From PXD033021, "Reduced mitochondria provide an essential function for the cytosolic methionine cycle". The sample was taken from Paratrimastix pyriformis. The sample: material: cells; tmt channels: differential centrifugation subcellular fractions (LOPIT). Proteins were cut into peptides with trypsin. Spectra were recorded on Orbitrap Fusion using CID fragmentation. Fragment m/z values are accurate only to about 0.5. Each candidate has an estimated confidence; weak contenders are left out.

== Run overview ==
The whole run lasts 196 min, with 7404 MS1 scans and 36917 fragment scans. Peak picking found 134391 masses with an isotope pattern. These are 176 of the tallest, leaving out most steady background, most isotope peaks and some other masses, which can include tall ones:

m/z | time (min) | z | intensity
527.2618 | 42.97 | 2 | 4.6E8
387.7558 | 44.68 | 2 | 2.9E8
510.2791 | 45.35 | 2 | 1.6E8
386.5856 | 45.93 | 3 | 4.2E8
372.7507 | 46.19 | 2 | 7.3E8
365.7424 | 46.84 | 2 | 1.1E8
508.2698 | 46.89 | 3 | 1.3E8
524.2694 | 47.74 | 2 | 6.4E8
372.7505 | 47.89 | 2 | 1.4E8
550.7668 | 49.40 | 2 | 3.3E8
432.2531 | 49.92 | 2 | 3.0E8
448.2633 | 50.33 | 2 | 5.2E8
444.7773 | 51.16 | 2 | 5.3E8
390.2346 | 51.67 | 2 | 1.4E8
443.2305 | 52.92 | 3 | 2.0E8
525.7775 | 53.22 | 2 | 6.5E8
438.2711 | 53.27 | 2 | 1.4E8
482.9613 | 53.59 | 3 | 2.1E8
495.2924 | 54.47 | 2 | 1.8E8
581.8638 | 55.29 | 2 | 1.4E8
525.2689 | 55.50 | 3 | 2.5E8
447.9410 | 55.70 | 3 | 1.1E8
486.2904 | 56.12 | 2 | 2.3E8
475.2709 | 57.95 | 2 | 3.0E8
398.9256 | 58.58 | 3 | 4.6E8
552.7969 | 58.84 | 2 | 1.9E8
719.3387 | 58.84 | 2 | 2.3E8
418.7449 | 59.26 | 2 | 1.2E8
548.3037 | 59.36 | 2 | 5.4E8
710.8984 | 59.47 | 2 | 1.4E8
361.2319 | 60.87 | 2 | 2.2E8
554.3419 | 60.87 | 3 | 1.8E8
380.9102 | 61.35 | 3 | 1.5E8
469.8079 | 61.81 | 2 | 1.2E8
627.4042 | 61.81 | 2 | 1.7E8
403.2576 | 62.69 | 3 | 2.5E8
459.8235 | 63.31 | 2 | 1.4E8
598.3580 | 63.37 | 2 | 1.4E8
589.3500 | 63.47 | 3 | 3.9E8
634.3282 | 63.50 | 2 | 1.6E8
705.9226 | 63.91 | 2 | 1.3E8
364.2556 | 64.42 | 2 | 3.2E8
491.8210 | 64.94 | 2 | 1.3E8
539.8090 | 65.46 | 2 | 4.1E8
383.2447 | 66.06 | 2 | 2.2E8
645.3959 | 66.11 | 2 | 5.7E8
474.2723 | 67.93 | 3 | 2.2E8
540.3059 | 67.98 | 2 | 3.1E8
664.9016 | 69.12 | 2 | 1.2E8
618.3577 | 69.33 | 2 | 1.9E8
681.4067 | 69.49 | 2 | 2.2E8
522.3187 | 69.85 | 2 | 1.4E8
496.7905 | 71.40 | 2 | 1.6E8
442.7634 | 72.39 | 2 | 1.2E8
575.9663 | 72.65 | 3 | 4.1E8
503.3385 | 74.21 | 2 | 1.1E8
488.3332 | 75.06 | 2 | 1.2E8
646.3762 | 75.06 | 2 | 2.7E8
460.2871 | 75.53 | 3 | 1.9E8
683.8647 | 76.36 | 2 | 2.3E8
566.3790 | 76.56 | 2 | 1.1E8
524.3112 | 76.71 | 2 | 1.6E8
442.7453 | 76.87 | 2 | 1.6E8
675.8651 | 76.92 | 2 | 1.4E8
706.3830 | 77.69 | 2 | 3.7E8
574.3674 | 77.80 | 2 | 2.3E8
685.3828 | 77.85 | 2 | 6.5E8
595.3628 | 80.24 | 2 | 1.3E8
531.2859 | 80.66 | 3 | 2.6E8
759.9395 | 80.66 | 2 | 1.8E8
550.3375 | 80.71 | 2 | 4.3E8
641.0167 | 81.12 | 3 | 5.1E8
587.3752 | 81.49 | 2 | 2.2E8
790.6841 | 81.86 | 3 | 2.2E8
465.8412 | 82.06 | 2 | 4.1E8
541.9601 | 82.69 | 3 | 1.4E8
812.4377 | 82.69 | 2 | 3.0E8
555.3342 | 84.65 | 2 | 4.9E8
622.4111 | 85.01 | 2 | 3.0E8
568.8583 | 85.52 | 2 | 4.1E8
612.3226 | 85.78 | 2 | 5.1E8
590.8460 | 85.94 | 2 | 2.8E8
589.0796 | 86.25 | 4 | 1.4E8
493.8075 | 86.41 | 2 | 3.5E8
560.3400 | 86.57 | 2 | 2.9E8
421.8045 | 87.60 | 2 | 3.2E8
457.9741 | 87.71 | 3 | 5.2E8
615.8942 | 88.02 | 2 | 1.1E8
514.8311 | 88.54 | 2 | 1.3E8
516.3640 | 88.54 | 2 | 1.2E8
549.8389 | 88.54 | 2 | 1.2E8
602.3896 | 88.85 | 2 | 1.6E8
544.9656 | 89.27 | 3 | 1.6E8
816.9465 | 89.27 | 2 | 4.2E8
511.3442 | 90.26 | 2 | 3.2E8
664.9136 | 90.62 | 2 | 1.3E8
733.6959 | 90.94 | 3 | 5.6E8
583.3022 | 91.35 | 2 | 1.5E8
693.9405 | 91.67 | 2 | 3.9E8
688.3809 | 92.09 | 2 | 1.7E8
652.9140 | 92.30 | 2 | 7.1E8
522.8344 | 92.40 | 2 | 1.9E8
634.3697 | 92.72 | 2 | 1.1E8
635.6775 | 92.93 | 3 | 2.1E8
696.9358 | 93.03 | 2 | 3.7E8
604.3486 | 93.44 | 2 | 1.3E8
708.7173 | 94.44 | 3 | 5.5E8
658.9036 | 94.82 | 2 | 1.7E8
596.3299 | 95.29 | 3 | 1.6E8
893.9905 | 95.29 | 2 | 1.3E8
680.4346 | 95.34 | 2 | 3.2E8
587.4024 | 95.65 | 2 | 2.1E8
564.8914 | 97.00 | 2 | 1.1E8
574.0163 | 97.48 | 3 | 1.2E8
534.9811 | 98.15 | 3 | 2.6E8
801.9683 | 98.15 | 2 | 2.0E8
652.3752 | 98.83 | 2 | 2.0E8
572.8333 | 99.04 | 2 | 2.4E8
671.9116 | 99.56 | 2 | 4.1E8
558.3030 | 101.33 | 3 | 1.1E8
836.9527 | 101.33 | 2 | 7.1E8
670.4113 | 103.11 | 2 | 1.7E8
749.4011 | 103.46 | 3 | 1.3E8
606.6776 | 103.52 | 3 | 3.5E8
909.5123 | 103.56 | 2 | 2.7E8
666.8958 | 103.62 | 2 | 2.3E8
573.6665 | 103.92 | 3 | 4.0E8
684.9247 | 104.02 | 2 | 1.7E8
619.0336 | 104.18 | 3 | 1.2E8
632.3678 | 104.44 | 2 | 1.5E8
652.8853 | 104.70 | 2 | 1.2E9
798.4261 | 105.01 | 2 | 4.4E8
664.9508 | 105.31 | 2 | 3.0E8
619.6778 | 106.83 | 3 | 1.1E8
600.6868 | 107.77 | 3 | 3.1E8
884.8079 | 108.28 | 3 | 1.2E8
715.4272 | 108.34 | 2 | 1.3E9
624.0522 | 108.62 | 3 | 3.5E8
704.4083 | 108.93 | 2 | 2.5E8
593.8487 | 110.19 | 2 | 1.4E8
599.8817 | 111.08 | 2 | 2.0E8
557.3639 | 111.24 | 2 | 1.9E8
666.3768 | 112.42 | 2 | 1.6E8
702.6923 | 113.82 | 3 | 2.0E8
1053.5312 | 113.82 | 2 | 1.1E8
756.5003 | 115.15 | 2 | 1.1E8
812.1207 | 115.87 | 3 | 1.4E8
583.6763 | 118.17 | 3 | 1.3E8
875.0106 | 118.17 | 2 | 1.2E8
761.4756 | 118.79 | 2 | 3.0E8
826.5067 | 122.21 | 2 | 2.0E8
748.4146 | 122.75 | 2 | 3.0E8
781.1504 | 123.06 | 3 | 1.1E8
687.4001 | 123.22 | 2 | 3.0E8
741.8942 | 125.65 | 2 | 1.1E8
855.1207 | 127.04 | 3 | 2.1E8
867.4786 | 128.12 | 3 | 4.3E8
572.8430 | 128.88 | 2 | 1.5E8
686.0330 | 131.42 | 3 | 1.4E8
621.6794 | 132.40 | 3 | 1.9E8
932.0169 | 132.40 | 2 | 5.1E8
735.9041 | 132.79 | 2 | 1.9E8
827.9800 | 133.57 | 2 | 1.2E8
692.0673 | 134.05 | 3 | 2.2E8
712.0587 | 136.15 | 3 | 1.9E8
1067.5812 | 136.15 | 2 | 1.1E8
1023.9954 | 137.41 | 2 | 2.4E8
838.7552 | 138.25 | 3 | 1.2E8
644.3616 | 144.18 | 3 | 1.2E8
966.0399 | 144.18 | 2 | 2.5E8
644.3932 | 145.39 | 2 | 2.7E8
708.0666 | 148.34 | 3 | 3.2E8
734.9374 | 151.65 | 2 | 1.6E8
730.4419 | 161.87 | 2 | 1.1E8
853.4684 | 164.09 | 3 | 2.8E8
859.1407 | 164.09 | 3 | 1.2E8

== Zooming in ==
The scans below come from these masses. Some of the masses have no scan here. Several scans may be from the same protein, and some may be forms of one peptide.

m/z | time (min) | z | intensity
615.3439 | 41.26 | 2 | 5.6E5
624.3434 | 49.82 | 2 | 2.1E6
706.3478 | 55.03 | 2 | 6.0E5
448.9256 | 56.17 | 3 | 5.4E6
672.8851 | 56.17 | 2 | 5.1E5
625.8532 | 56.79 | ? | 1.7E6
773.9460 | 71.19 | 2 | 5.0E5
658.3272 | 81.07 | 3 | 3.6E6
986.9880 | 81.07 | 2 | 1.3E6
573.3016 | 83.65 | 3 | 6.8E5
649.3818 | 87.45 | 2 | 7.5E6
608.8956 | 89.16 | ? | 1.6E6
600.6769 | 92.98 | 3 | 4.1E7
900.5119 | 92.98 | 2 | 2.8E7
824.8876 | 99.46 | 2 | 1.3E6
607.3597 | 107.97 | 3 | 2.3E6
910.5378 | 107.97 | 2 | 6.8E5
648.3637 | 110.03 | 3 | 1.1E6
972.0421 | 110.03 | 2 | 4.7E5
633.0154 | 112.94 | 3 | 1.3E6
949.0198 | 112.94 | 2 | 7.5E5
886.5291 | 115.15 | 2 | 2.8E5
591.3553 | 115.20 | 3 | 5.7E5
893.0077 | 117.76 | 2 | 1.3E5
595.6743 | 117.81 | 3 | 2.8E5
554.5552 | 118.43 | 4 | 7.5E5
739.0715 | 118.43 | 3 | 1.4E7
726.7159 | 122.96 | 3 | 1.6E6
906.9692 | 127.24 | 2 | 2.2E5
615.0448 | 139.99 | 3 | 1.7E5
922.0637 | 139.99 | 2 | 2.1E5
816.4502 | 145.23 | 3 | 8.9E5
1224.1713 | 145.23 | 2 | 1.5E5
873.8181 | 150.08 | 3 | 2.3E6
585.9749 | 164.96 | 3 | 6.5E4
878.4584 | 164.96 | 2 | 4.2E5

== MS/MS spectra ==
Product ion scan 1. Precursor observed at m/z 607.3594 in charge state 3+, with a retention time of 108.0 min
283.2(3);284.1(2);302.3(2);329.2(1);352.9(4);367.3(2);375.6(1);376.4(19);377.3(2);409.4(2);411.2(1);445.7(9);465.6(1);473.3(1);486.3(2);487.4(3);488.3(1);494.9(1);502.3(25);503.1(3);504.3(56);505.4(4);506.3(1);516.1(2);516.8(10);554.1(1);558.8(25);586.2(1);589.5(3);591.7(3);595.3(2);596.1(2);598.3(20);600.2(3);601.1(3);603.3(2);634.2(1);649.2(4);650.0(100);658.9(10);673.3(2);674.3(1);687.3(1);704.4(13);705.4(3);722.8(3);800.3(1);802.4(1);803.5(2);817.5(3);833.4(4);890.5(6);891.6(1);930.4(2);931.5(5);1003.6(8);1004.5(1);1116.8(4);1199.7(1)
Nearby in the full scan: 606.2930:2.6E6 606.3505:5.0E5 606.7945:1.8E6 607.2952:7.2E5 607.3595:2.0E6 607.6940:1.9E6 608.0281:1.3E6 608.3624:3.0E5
Possible sequences:
* (tmt)-EFQAQGLITVQK(tmt) | confident, 99%
Peaks accounted for:
376.4	y1 +K(tmt)
504.3	y2 +Q
704.4	y4 +TV
352.9	y4²⁺
817.5	y5 +I
705.4	b4
833.4	b5 +Q
890.5	b6 +G
445.7	b6²⁺
1003.6	b7 +L
502.3	b7²⁺
1116.8	b8 +I
658.9	b10²⁺ +TV
487.4	y2-NH3
650.0	b10-H2O²⁺
558.8	b8²⁺ or y8²⁺
377.3	y1+i
505.4	y2+i
891.6	b6+i
1004.5	b7+i

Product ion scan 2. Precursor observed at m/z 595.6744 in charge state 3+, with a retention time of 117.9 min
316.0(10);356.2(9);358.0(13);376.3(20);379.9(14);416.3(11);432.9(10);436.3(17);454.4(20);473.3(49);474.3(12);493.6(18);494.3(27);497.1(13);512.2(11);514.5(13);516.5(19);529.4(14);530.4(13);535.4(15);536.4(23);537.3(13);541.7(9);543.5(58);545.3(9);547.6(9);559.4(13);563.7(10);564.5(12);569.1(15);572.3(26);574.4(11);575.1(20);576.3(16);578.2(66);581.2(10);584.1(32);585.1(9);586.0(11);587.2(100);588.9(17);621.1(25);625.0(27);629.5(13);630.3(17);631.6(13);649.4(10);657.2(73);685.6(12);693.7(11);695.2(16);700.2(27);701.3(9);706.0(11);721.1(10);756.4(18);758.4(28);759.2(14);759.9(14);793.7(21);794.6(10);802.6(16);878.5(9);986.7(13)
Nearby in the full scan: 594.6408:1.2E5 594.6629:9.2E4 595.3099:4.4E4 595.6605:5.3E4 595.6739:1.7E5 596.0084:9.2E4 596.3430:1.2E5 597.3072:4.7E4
Possible sequences:
* (tmt)-DTLAQLDVQVGQLR | confident, 99%
Peaks accounted for:
416.3	y3 +QLR
473.3	y4 +G
572.3	y5 +V
514.5	y9²⁺
578.2	y10²⁺ +Q
721.1	y13²⁺ +TLA
559.4	b3 +(tmt)-DTL
630.3	b4 +A
758.4	b5 +Q
543.5	b8²⁺ +LDV
657.2	b10²⁺ +QV
685.6	b11²⁺ +G
474.3	y4+i
759.2	b5+i

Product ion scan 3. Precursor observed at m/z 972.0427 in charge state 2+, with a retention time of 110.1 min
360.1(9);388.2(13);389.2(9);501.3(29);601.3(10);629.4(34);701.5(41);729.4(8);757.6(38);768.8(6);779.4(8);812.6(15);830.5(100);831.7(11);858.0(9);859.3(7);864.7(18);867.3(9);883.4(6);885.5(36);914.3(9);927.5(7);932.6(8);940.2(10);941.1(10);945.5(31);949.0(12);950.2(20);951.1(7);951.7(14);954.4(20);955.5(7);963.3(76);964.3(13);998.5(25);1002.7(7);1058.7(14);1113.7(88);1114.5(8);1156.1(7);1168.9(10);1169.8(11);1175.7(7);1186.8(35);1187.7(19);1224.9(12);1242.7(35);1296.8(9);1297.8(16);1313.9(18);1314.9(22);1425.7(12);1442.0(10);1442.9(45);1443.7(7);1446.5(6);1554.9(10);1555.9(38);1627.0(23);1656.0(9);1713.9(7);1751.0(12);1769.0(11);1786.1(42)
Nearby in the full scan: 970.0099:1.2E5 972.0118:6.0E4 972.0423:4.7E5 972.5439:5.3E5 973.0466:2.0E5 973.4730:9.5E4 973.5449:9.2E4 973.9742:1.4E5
Possible sequences:
* (tmt)-SALQQQLDEAQITLR | confident, 99%
Peaks accounted for:
701.5	y6
830.5	y7 +E
945.5	y8 +D
1058.7	y9 +L
1186.8	y10 +Q
1314.9	y11 +Q
1442.9	y12 +Q
1555.9	y13 +L
1627.0	y14 +A
388.2	b2 +(tmt)-SA
501.3	b3 +L
629.4	b4 +Q
757.6	b5 +Q
885.5	b6 +Q
998.5	b7 +L
1113.7	b8 +D
1242.7	b9 +E
1313.9	b10 +A
1442.0	b11 +Q
1554.9	b12 +I
1656.0	b13 +T
1769.0	b14 +L
927.5	y8-H2O
1425.7	y12-NH3
867.3	b6-H2O
1751.0	b14-H2O
360.1	a2
729.4	a5
1296.8	b10-NH3 or y11-H2O
963.3	p-H2O²⁺
831.7	y7+i
1187.7	y10+i
1443.7	y12+i

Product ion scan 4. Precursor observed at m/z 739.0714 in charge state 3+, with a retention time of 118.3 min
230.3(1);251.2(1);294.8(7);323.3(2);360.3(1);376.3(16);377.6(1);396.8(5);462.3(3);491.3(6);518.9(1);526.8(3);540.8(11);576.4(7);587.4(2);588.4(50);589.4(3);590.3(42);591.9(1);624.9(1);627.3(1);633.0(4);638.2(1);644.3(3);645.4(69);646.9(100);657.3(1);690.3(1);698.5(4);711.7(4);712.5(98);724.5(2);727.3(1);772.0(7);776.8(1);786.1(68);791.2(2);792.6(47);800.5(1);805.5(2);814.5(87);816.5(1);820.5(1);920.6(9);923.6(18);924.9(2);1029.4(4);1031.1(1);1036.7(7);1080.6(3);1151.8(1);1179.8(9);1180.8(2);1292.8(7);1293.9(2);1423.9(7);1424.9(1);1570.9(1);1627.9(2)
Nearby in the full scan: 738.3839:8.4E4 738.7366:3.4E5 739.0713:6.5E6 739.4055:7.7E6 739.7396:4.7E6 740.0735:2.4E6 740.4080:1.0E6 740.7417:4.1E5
Possible sequences:
* (tmt)-FRGETPYVIMFGPDK(tmt) | confident, 99%
Peaks accounted for:
376.3	y1 +K(tmt)
491.3	y2 +D
588.4	y3 +P
294.8	y3²⁺
645.4	y4 +G
323.3	y4²⁺
792.6	y5 +F
396.8	y5²⁺
923.6	y6 +M
462.3	y6²⁺
1036.7	y7 +I
698.5	y10²⁺ +PYV
1080.6	b7
540.8	b7²⁺
1179.8	b8 +V
1292.8	b9 +I
646.9	b9²⁺
1423.9	b10 +M
712.5	b10²⁺
1570.9	b11 +F
786.1	b11²⁺
1627.9	b12 +G
814.5	b12²⁺
590.3	b8²⁺ or b3
589.4	y3+i
1180.8	b8+i
1293.9	b9+i
1424.9	b10+i

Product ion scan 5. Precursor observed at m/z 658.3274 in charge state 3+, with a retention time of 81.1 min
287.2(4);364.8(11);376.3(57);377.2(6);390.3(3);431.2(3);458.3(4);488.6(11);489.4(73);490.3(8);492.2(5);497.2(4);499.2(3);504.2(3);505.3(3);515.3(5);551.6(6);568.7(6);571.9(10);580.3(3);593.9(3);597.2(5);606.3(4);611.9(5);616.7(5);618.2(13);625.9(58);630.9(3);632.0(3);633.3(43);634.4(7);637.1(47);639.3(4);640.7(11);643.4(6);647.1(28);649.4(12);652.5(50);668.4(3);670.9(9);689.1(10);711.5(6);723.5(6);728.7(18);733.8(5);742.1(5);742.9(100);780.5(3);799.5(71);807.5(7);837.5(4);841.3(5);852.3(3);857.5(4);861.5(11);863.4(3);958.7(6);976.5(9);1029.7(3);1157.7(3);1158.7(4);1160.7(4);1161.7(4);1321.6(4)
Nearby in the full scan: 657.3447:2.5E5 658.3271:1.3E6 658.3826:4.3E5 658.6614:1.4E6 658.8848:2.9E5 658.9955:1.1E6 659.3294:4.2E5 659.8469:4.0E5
Possible sequences:
* (tmt)-M(ox)QQPMDC(cam)GGAYLK(tmt) | confident, 99%
Peaks accounted for:
376.3	y1 +K(tmt)
489.4	y2 +L
652.5	y3 +Y
723.5	y4 +A
780.5	y5 +G
837.5	y6 +G
499.2	y7²⁺ +C(cam)
670.9	y10²⁺ +PMD
633.3	b3 +(tmt)-M(ox)QQ
861.5	b5 +PM
976.5	b6 +D
488.6	b6²⁺
568.7	b7²⁺ +C(cam)
625.9	b9²⁺ +GG
1321.6	b10 +A
742.9	b11²⁺ +Y
616.7	b9-H2O²⁺
733.8	b11-H2O²⁺
490.3	y2+i

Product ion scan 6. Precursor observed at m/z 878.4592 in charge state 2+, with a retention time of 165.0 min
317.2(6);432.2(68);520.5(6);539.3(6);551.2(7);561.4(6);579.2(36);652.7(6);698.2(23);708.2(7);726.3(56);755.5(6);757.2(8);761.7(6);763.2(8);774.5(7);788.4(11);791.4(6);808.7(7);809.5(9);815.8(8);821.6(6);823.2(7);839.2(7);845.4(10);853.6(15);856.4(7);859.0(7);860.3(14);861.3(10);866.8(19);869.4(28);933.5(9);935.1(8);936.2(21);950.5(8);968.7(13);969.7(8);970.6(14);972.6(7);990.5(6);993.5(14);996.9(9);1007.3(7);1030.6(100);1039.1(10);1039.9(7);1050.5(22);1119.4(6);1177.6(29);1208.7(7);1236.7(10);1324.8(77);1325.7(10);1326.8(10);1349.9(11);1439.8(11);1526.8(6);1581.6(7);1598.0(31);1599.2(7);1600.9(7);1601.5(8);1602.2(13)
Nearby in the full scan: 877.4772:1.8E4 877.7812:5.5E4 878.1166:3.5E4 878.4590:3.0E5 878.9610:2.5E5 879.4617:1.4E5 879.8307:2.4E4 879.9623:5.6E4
Possible sequences:
* (tmt)-SDFFPGLGWLMTR | confident, 99%
Peaks accounted for:
520.5	y4
763.2	y6 +GW
933.5	y8 +GL
1030.6	y9 +P
1177.6	y10 +F
1324.8	y11 +F
1439.8	y12 +D
317.2	b1 +(tmt)-S
432.2	b2 +D
579.2	b3 +F
726.3	b4 +F
993.5	b7 +PGL
1050.5	b8 +G
1236.7	b9 +W
1349.9	b10 +L
1581.6	b12 +MT
561.4	b3-H2O
551.2	a3
698.2	a4
1208.7	a9
869.4	p-H2O²⁺
1325.7	y11+i

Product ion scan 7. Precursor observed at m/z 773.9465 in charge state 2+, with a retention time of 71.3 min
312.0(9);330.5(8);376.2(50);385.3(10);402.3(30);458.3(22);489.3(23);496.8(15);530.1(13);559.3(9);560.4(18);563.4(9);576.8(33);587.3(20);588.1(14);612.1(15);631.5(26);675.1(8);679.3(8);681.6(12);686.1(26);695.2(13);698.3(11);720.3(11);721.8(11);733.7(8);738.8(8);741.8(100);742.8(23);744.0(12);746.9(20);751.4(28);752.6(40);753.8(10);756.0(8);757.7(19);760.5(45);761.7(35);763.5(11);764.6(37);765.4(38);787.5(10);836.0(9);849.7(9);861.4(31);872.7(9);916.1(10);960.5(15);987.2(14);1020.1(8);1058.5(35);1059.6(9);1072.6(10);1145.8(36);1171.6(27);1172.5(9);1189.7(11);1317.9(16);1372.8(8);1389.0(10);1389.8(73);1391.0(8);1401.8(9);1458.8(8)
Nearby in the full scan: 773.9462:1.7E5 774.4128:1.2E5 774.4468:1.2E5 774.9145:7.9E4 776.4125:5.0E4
Possible sequences:
* (tmt)-GDGQVTEAAIK(tmt) | confident, 99%
Peaks accounted for:
376.2	y1 +K(tmt)
489.3	y2 +I
560.4	y3 +A
631.5	y4 +A
760.5	y5 +E
861.4	y6 +T
960.5	y7 +V
1145.8	y9 +GQ
402.3	b2 +(tmt)-GD
587.3	b4 +GQ
787.5	b6 +VT
1058.5	b9 +EAA
1171.6	b10 +I
559.3	a4
764.6	p-H2O²⁺
1059.6	b9+i
1172.5	b10+i

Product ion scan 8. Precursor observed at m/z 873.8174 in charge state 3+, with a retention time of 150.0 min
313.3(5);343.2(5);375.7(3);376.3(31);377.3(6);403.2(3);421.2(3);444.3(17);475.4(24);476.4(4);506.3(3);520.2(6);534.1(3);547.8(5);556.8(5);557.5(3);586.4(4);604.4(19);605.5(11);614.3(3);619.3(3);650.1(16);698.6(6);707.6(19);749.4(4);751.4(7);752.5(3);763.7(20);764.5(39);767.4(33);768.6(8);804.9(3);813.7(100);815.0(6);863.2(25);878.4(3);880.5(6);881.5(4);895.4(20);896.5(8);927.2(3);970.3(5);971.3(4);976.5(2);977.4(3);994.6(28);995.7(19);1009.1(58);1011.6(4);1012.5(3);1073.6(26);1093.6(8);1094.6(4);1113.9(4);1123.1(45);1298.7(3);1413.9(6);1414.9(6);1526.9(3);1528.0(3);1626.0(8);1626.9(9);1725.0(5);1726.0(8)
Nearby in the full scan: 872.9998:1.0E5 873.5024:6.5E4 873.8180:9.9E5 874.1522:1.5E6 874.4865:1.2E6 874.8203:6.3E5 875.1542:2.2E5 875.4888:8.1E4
Possible sequences:
* (tmt)-ITPPIEMTDADLVVQYEVK(tmt) | confident, 99%
Peaks accounted for:
376.3	y1 +K(tmt)
475.4	y2 +V
604.4	y3 +E
767.4	y4 +Y
895.4	y5 +Q
994.6	y6 +V
1093.6	y7 +V
343.2	b1 +(tmt)-I
444.3	b2 +T
751.4	b5 +PPI
880.5	b6 +E
1011.6	b7 +M
614.3	b9²⁺ +TD
1298.7	b10 +A
650.1	b10²⁺
1413.9	b11 +D
707.6	b11²⁺
1526.9	b12 +L
763.7	b12²⁺
1626.0	b13 +V
813.7	b13²⁺
1725.0	b14 +V
863.2	b14²⁺
927.2	b15²⁺ +Q
586.4	y3-H2O
749.4	y4-H2O
878.4	y5-NH3
976.5	y6-H2O
377.3	y1+i
476.4	y2+i
752.5	b5+i
768.6	y4+i
881.5	b6+i
896.5	y5+i
995.7	y6+i
1012.5	b7+i
1528.0	b12+i
1626.9	b13+i

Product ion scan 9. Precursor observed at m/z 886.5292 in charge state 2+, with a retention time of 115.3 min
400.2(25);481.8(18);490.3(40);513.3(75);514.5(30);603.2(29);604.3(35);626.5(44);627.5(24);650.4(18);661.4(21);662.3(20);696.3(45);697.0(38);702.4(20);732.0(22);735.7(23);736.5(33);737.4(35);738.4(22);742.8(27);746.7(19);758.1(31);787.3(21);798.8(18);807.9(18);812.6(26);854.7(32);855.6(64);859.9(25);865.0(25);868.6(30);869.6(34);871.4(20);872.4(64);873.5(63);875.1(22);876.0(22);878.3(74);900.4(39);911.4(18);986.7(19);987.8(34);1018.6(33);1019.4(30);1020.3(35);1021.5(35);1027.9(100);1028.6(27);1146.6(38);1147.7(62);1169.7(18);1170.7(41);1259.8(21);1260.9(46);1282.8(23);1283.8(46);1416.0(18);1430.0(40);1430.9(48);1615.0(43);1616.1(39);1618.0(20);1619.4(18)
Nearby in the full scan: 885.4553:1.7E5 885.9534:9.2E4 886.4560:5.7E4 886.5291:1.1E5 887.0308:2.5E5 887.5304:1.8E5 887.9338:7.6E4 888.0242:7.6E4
Possible sequences:
* (tmt)-IGLLC(cam)NPTAINK(tmt) | confident, 99%
Peaks accounted for:
490.3	y2 +NK(tmt)
603.2	y3 +I
872.4	y6 +PTA
986.7	y7 +N
1146.6	y8 +C(cam)
1259.8	y9 +L
1430.0	y11 +GL
400.2	b2 +(tmt)-IG
513.3	b3 +L
626.5	b4 +L
900.4	b6 +C(cam)N
1169.7	b9 +PTA
1282.8	b10 +I

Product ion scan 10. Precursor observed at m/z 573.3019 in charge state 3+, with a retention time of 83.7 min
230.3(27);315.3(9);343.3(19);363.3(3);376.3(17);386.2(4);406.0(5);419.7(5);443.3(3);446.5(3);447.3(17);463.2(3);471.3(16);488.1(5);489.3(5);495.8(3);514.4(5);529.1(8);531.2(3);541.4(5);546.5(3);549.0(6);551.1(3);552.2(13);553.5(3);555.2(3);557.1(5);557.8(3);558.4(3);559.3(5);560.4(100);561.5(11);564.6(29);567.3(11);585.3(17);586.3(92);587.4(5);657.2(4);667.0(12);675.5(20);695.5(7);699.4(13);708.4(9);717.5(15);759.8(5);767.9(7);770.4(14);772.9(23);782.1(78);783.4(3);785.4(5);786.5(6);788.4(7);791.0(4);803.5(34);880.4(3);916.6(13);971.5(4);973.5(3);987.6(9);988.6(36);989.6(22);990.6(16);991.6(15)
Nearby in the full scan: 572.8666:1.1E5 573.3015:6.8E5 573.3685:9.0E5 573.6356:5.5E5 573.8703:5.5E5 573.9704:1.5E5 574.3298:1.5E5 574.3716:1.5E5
Possible sequences:
* (tmt)-RQNPISMLYTEH | probable, 95%
Peaks accounted for:
880.4	y7
514.4	b2 +(tmt)-RQ
585.3	b8²⁺
717.5	b10²⁺ +YT
782.1	b11²⁺ +E
531.2	y4-H2O
772.9	b11-H2O²⁺
667.0	y11²⁺ or b9²⁺
708.4	b4-NH3 or b10-H2O²⁺
567.3	p-H2O³⁺

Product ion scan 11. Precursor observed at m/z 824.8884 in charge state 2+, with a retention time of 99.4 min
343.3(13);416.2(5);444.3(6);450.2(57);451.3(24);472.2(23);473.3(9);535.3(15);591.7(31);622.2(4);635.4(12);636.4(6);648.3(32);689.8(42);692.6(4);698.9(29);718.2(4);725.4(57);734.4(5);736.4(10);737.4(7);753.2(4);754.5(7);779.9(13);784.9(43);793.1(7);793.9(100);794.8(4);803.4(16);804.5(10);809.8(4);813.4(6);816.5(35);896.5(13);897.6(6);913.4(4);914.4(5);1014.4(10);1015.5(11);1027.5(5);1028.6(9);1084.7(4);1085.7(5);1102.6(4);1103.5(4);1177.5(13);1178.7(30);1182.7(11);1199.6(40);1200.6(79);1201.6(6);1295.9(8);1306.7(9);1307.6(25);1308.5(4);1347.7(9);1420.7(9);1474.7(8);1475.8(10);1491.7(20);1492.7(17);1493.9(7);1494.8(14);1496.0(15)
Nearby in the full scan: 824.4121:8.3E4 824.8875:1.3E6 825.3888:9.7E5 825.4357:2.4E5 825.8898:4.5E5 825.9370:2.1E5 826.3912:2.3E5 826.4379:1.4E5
Possible sequences:
* (tmt)-LEYTC(cam)MGDFQR | confident, 99%
Peaks accounted for:
450.2	y3 +FQR
622.2	y5 +GD
753.2	y6 +M
913.4	y7 +C(cam)
1014.4	y8 +T
1177.5	y9 +Y
1306.7	y10 +E
343.3	b1 +(tmt)-L
472.2	b2 +E
635.4	b3 +Y
736.4	b4 +T
896.5	b5 +C(cam)
1027.5	b6 +M
1084.7	b7 +G
1199.6	b8 +D
1474.7	b10 +FQ
444.3	a2
451.3	y3+i
473.3	b2+i
636.4	b3+i
897.6	b5+i

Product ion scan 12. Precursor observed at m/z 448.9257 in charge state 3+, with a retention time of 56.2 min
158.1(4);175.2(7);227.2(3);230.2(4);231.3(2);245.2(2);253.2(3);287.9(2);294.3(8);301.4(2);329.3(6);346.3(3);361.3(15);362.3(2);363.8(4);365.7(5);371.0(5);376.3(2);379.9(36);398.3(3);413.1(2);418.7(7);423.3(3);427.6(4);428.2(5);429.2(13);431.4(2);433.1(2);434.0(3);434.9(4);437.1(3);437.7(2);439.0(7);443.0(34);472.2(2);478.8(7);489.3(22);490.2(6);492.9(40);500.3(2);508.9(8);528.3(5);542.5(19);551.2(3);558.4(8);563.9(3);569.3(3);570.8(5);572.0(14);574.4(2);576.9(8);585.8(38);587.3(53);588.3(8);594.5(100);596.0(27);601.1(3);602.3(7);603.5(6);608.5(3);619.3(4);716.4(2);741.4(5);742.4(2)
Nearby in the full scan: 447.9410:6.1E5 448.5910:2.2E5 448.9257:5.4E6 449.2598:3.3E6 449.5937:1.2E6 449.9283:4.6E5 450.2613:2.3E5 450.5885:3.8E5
Possible sequences:
* (tmt)-VC(cam)IRPEVSR | confident, 99%
Peaks accounted for:
175.2	y1 +R
361.3	y3 +VS
587.3	y5 +PE
294.3	y5²⁺
429.2	y7²⁺ +IR
508.9	y8²⁺ +C(cam)
329.3	b1 +(tmt)-V
489.3	b2 +C(cam)
602.3	b3 +I
379.9	b4²⁺ +R
492.9	b6²⁺ +PE
542.5	b7²⁺ +V
585.8	b8²⁺ +S
576.9	b8-H2O²⁺
574.4	a3
443.0	p-H2O³⁺
362.3	y3+i
588.3	y5+i

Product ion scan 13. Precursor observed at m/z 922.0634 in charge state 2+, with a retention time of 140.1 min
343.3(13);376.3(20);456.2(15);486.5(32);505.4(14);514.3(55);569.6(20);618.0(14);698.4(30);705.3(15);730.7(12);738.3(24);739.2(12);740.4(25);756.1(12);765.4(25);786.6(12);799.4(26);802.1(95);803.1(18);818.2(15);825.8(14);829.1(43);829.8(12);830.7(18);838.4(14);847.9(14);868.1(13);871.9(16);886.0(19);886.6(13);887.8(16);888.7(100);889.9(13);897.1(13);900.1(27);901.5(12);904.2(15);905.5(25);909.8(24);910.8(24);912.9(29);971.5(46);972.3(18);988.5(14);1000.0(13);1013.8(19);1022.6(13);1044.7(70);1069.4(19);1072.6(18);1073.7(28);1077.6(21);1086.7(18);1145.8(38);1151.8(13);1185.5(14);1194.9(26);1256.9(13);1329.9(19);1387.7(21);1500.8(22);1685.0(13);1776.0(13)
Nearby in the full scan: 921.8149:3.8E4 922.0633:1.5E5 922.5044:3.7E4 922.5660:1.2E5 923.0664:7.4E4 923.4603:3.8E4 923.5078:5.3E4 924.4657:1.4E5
Possible sequences:
* (tmt)-LLLETPQ(deam)LSLEK(tmt) | probable, 95%
Peaks accounted for:
376.3	y1 +K(tmt)
505.4	y2 +E
705.3	y4 +SL
1044.7	y7 +PQ(deam)L
1145.8	y8 +T
1387.7	y10 +LE
1500.8	y11 +L
343.3	b1 +(tmt)-L
456.2	b2 +L
569.6	b3 +L
698.4	b4 +E
799.4	b5 +T
912.9	p-H2O²⁺

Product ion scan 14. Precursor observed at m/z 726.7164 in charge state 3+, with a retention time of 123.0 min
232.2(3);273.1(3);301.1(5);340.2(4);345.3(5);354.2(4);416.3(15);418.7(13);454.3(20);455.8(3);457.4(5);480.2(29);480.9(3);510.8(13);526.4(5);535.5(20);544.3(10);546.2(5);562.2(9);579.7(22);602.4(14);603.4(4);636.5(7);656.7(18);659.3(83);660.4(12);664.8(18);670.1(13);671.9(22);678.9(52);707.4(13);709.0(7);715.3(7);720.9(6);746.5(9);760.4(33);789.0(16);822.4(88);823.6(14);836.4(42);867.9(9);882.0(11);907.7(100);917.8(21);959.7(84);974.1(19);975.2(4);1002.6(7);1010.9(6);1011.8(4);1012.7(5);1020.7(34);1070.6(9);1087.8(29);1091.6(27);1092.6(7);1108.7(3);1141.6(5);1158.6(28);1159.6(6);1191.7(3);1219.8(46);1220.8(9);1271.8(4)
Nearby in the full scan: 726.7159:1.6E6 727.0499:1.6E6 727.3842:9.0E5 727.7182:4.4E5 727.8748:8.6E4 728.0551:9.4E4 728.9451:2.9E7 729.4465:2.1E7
Possible sequences:
* (tmt)-LNSYEAIAQHYGWALGR | confident, 99%
Peaks accounted for:
232.2	y2 +GR
345.3	y3 +L
416.3	y4 +A
602.4	y5 +W
659.3	y6 +G
822.4	y7 +Y
959.7	y8 +H
480.2	y8²⁺
1158.6	y10 +AQ
579.7	y10²⁺
1271.8	y11 +I
636.5	y11²⁺
671.9	y12²⁺ +A
457.4	b2 +(tmt)-LN
707.4	b4 +SY
836.4	b5 +E
907.7	b6 +A
454.3	b6²⁺
1020.7	b7 +I
1091.6	b8 +A
1219.8	b9 +Q
678.9	b10²⁺ +H
760.4	b11²⁺ +Y
789.0	b12²⁺ +G
882.0	b13²⁺ +W
917.8	b14²⁺ +A
974.1	b15²⁺ +L
1070.6	y9-NH3
1141.6	y10-NH3
526.4	b3-H2O
670.1	b10-H2O²⁺
544.3	b3 or y9²⁺
720.9	p-H2O³⁺
603.4	y5+i
660.4	y6+i
1092.6	b8+i
1159.6	y10+i
1220.8	b9+i

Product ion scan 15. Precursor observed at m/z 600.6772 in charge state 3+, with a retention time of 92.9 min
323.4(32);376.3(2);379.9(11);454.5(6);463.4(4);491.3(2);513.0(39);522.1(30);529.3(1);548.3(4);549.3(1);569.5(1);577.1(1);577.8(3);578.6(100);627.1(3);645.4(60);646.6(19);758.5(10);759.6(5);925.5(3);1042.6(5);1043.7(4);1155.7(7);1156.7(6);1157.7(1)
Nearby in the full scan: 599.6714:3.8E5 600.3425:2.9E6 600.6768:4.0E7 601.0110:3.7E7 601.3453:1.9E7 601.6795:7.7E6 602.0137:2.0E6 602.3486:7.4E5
Possible sequences:
* (tmt)-VAEPETSVIPGDK(tmt) | confident, 99%
Peaks accounted for:
376.3	y1 +K(tmt)
491.3	y2 +D
548.3	y3 +G
645.4	y4 +P
323.4	y4²⁺
758.5	y5 +I
379.9	y5²⁺
529.3	b3 +(tmt)-VAE
1042.6	b8
522.1	b8²⁺
1155.7	b9 +I
578.6	b9²⁺
627.1	b10²⁺ +P
925.5	b7-H2O
463.4	b7-H2O²⁺
513.0	b8-H2O²⁺
549.3	y3+i
646.6	y4+i
759.6	y5+i

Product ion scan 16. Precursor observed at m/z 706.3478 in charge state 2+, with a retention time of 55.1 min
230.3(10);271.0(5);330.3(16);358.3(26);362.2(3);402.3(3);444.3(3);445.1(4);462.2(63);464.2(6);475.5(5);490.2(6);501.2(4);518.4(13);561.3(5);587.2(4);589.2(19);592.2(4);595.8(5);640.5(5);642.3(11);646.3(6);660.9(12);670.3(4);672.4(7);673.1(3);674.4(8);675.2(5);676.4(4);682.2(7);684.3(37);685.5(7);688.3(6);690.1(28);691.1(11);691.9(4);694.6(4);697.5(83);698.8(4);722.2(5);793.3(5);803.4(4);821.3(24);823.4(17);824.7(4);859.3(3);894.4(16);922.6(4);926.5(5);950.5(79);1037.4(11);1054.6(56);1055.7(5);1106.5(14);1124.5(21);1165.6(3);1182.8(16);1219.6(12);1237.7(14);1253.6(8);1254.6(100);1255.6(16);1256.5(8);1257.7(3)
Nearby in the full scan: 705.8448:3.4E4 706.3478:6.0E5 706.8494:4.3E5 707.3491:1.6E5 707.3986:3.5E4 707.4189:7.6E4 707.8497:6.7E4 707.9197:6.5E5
Possible sequences:
* (tmt)-QC(cam)ATMESSLR | confident, 99%
Peaks accounted for:
462.2	y4
722.2	y6 +ME
823.4	y7 +T
894.4	y8 +A
1054.6	y9 +C(cam)
358.3	b1 +(tmt)-Q
518.4	b2 +C(cam)
589.2	b3 +A
690.1	b4 +T
821.3	b5 +M
950.5	b6 +E
1037.4	b7 +S
1124.5	b8 +S
1237.7	b9 +L
444.3	y4-H2O
501.2	b2-NH3
672.4	b4-H2O
803.4	b5-H2O
1106.5	b8-H2O
1219.6	b9-H2O
330.3	a1
490.2	a2
561.3	a3
697.5	p-H2O²⁺
691.1	b4+i
1055.7	y9+i

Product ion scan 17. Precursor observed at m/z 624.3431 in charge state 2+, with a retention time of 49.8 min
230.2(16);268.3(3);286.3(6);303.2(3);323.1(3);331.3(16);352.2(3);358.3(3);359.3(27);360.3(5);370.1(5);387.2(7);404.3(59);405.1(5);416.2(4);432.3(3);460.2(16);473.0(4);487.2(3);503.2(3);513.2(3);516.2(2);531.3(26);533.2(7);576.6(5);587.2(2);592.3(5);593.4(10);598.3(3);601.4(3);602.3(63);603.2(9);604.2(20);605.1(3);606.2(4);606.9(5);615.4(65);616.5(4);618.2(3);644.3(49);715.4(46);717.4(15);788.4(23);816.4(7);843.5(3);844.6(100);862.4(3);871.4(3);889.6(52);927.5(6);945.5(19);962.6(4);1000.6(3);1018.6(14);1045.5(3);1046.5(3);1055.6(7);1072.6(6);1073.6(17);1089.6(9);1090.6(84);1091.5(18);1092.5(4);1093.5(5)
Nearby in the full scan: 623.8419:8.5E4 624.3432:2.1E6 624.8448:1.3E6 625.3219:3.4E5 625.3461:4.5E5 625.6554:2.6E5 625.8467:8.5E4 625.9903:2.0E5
Possible sequences:
* (tmt)-ETALAETQR | confident, 99%
Peaks accounted for:
303.2	y2 +QR
404.3	y3 +T
533.2	y4 +E
604.2	y5 +A
717.4	y6 +L
788.4	y7 +A
889.6	y8 +T
359.3	b1 +(tmt)-E
460.2	b2 +T
531.3	b3 +A
644.3	b4 +L
715.4	b5 +A
844.6	b6 +E
945.5	b7 +T
1073.6	b8 +Q
387.2	y3-NH3
516.2	y4-NH3
587.2	y5-NH3
871.4	y8-H2O
513.2	b3-H2O
927.5	b7-H2O
1055.6	b8-H2O
331.3	a1
432.3	a2
503.2	a3
615.4	p-H2O²⁺
360.3	b1+i
405.1	y3+i
605.1	y5+i

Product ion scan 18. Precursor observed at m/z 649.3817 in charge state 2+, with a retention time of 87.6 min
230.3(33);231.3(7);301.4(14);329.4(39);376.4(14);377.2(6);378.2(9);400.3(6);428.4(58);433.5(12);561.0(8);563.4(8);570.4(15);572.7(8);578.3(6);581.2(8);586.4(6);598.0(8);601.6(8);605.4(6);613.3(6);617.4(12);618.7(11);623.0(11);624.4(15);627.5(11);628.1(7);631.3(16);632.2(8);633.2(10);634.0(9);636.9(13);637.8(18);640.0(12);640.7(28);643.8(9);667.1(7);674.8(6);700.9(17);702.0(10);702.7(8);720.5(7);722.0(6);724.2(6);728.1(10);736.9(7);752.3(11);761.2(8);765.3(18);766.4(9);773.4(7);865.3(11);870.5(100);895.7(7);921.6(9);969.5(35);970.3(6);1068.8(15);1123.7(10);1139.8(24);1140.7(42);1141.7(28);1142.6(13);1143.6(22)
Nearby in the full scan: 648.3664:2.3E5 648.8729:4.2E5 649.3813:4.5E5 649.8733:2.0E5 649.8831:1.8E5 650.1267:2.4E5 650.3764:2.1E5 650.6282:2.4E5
Possible sequences:
* (tmt)-VVPVQGWQR | likely, 70%
Peaks accounted for:
773.4	y6
870.5	y7 +P
969.5	y8 +V
329.4	b1 +(tmt)-V
428.4	b2 +V
624.4	b4 +PV
1123.7	b8
301.4	a1
400.3	a2
640.7	p-H2O²⁺

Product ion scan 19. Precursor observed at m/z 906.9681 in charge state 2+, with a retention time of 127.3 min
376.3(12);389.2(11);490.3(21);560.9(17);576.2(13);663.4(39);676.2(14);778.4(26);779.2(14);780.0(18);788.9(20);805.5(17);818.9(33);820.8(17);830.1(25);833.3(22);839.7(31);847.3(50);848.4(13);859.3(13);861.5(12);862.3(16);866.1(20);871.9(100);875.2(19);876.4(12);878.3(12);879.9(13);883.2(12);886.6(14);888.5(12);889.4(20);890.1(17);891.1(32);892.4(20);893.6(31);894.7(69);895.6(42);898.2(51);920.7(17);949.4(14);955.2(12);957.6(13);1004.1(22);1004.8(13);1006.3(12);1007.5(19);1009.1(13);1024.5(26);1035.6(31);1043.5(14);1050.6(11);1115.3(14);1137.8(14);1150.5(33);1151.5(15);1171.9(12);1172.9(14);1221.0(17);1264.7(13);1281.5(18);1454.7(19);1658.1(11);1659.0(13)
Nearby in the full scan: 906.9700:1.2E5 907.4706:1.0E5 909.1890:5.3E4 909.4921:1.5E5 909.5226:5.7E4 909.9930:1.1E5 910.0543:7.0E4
Possible sequences:
* (tmt)-EMWIMDDSSLK(tmt) | confident, 99%
Peaks accounted for:
376.3	y1 +K(tmt)
663.4	y4 +SSL
778.4	y5 +D
893.6	y6 +D
1024.5	y7 +M
1454.7	y10 +MWI
490.3	b2 +(tmt)-EM
676.2	b3 +W
1035.6	b6 +IMD
1150.5	b7 +D
1007.5	y7-NH3 or a6
898.2	p-H2O²⁺
1151.5	b7+i

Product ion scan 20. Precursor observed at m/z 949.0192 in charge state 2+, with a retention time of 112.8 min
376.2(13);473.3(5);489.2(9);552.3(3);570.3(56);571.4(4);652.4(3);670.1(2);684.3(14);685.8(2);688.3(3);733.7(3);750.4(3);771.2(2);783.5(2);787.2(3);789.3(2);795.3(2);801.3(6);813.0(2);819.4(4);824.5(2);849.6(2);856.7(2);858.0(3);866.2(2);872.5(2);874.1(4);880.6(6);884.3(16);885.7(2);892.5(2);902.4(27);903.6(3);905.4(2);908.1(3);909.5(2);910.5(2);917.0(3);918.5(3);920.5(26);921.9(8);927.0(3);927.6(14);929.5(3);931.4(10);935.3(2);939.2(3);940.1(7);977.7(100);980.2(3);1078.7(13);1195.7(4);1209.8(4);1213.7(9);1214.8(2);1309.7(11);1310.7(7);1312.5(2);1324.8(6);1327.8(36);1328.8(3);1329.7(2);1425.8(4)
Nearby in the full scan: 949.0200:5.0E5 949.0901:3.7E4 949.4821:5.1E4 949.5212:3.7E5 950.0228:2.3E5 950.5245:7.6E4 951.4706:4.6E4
Possible sequences:
* TGSLLTDMTPPVNPPK(tmt) | confident, 99%
Peaks accounted for:
376.2	y1 +K(tmt)
473.3	y2 +P
570.3	y3 +P
684.3	y4 +N
783.5	y5 +V
880.6	y6 +P
977.7	y7 +P
1078.7	y8 +T
1209.8	y9 +M
1324.8	y10 +D
1425.8	y11 +T
688.3	b7
819.4	b8 +M
920.5	b9 +T
1213.7	b12 +PPV
1327.8	b13 +N
801.3	b8-H2O
902.4	b9-H2O
1195.7	b12-H2O
1309.7	b13-H2O
940.1	p-H2O²⁺
571.4	y3+i
903.6	b9-H2O+i
1214.8	b12+i
1328.8	b13+i

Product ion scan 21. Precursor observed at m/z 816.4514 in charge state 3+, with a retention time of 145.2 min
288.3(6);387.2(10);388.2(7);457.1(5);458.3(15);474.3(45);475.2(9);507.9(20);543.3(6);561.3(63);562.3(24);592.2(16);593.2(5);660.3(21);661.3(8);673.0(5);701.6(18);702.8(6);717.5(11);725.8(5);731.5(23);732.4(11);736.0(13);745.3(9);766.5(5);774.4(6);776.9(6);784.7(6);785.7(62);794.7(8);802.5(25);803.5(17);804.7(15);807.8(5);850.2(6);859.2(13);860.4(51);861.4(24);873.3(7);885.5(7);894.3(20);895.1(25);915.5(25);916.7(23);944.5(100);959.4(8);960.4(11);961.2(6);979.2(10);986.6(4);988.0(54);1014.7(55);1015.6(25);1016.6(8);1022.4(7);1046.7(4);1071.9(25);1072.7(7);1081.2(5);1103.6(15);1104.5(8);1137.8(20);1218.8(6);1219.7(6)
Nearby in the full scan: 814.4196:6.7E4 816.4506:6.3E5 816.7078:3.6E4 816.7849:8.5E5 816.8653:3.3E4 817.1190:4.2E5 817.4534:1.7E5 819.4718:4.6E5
Possible sequences:
* (tmt)-TGGFPIIVSQDGSVEAVSSVLR | confident, 99%
Peaks accounted for:
288.3	y2 +LR
387.2	y3 +V
474.3	y4 +S
561.3	y5 +S
660.3	y6 +V
731.5	y7 +A
860.4	y8 +E
959.4	y9 +V
1046.7	y10 +S
1103.6	y11 +G
1218.8	y12 +D
717.5	y14²⁺ +SQ
592.2	b4
802.5	b6 +PI
915.5	b7 +I
458.3	b7²⁺
1014.7	b8 +V
507.9	b8²⁺
673.0	b11²⁺ +SQD
701.6	b12²⁺ +G
745.3	b13²⁺ +S
794.7	b14²⁺ +V
859.2	b15²⁺ +E
894.3	b16²⁺ +A
988.0	b18²⁺ +VS
736.0	b13-H2O²⁺
785.7	b14-H2O²⁺
885.5	b16-H2O²⁺
986.6	a8
475.2	y4+i
562.3	y5+i
593.2	b4+i
732.4	y7+i
803.5	b6+i
861.4	y8+i
1015.6	b8+i
1104.5	y11+i

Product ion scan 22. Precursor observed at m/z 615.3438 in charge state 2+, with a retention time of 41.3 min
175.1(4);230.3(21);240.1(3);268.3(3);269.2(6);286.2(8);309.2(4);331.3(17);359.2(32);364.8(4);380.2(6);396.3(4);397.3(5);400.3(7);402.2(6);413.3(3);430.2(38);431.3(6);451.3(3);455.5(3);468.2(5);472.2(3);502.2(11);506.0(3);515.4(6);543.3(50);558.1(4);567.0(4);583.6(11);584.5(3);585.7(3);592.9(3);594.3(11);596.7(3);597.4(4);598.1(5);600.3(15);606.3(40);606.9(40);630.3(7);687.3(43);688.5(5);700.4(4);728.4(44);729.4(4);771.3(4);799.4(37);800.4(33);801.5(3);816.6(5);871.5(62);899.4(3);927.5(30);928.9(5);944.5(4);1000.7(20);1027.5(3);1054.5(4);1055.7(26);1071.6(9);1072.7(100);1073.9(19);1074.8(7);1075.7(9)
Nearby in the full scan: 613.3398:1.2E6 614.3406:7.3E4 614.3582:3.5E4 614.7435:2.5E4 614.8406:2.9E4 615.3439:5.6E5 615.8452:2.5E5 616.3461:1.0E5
Possible sequences:
* (tmt)-EALGQAQQR | confident, 99%
Peaks accounted for:
175.1	y1 +R
431.3	y3 +QQ
502.2	y4 +A
630.3	y5 +Q
687.3	y6 +G
800.4	y7 +L
871.5	y8 +A
359.2	b1 +(tmt)-E
430.2	b2 +A
543.3	b3 +L
600.3	b4 +G
728.4	b5 +Q
799.4	b6 +A
927.5	b7 +Q
1055.7	b8 +Q
286.2	y2-NH3
331.3	a1
402.2	a2
515.4	a3
700.4	a5
606.3	p-H2O²⁺
688.5	y6+i
729.4	b5+i
801.5	y7+i

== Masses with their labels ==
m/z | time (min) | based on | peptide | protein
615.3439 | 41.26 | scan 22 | (tmt)-EALGQAQQR | Uncharacterized protein (A0ABQ8UZ97)
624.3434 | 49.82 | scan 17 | (tmt)-ETALAETQR | Uncharacterized protein (A0ABQ8UZ97)
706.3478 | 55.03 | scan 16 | (tmt)-QC(cam)ATMESSLR | Uncharacterized protein (A0ABQ8UZ97)
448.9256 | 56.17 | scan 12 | (tmt)-VC(cam)IRPEVSR | Calnexin (A0ABQ8UVM9)
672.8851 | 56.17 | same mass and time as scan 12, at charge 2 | (tmt)-VC(cam)IRPEVSR | Calnexin (A0ABQ8UVM9)
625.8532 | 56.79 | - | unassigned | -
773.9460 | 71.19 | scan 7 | (tmt)-GDGQVTEAAIK(tmt) | Uncharacterized protein (A0ABQ8UZ97)
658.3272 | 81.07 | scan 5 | (tmt)-M(ox)QQPMDC(cam)GGAYLK(tmt) | Calnexin (A0ABQ8UVM9)
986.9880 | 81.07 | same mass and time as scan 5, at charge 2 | (tmt)-M(ox)QQPMDC(cam)GGAYLK(tmt) | Calnexin (A0ABQ8UVM9)
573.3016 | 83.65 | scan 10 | (tmt)-RQNPISMLYTEH | Calnexin (A0ABQ8UVM9)
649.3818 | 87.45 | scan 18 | (tmt)-VVPVQGWQR (uncertain) | Cell wall regulatory locus protein (A0ABQ8UNN9), if the peptide is right
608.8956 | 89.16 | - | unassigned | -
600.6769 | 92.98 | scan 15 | (tmt)-VAEPETSVIPGDK(tmt) | Calnexin (A0ABQ8UVM9)
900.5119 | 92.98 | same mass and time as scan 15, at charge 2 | (tmt)-VAEPETSVIPGDK(tmt) | Calnexin (A0ABQ8UVM9)
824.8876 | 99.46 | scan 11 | (tmt)-LEYTC(cam)MGDFQR | Calnexin (A0ABQ8UVM9)
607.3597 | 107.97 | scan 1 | (tmt)-EFQAQGLITVQK(tmt) | Calnexin (A0ABQ8UVM9)
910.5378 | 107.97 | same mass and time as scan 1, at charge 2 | (tmt)-EFQAQGLITVQK(tmt) | Calnexin (A0ABQ8UVM9)
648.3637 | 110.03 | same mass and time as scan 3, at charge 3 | (tmt)-SALQQQLDEAQITLR | Uncharacterized protein (A0ABQ8UZ97)
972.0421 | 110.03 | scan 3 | (tmt)-SALQQQLDEAQITLR | Uncharacterized protein (A0ABQ8UZ97)
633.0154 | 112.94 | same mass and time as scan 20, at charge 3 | TGSLLTDMTPPVNPPK(tmt) | Calnexin (A0ABQ8UVM9)
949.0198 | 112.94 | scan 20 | TGSLLTDMTPPVNPPK(tmt) | Calnexin (A0ABQ8UVM9)
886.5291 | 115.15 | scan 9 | (tmt)-IGLLC(cam)NPTAINK(tmt) | Cell wall regulatory locus protein (A0ABQ8UNN9)
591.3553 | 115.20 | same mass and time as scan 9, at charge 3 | (tmt)-IGLLC(cam)NPTAINK(tmt) | Cell wall regulatory locus protein (A0ABQ8UNN9)
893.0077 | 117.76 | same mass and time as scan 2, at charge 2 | (tmt)-DTLAQLDVQVGQLR | Uncharacterized protein (A0ABQ8UZ97)
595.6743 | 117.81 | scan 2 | (tmt)-DTLAQLDVQVGQLR | Uncharacterized protein (A0ABQ8UZ97)
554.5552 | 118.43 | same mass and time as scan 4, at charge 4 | (tmt)-FRGETPYVIMFGPDK(tmt) | Calnexin (A0ABQ8UVM9)
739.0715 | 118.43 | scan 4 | (tmt)-FRGETPYVIMFGPDK(tmt) | Calnexin (A0ABQ8UVM9)
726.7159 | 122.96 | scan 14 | (tmt)-LNSYEAIAQHYGWALGR | Calnexin (A0ABQ8UVM9)
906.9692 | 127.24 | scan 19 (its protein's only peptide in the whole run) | (tmt)-EMWIMDDSSLK(tmt) | VWFA domain-containing protein (A0ABQ8UXQ8) (rests on one peptide)
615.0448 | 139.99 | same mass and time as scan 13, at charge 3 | (tmt)-LLLETPQ(deam)LSLEK(tmt) | Calnexin (A0ABQ8UVM9)
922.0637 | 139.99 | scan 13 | (tmt)-LLLETPQ(deam)LSLEK(tmt) | Calnexin (A0ABQ8UVM9)
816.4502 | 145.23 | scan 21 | (tmt)-TGGFPIIVSQDGSVEAVSSVLR | Calnexin (A0ABQ8UVM9)
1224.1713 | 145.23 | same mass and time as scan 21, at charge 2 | (tmt)-TGGFPIIVSQDGSVEAVSSVLR | Calnexin (A0ABQ8UVM9)
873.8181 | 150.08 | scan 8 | (tmt)-ITPPIEMTDADLVVQYEVK(tmt) | Calnexin (A0ABQ8UVM9)
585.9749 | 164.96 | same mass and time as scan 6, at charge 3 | (tmt)-SDFFPGLGWLMTR | Calnexin (A0ABQ8UVM9)
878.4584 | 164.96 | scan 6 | (tmt)-SDFFPGLGWLMTR | Calnexin (A0ABQ8UVM9)

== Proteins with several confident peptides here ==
- Scans 1, 4, 5, 6, 8, 10, 11, 12, 13, 14, 15, 20 and 21: 13 peptides of Calnexin (PAPYR_413, A0ABQ8UVM9). These scans cover residues 149-182, 190-206, 270-282, 311-319, 397-407, 495-507, 524-582, 596-607 and 645-660 of its 1013 residues.
- Scans 2, 3, 7, 16, 17 and 22: 6 peptides of Uncharacterized protein (PAPYR_341, A0ABQ8UZ97). These scans cover residues 434-442, 479-492, 526-536, 590-598, 622-636 and 1054-1063 of its 1554 residues.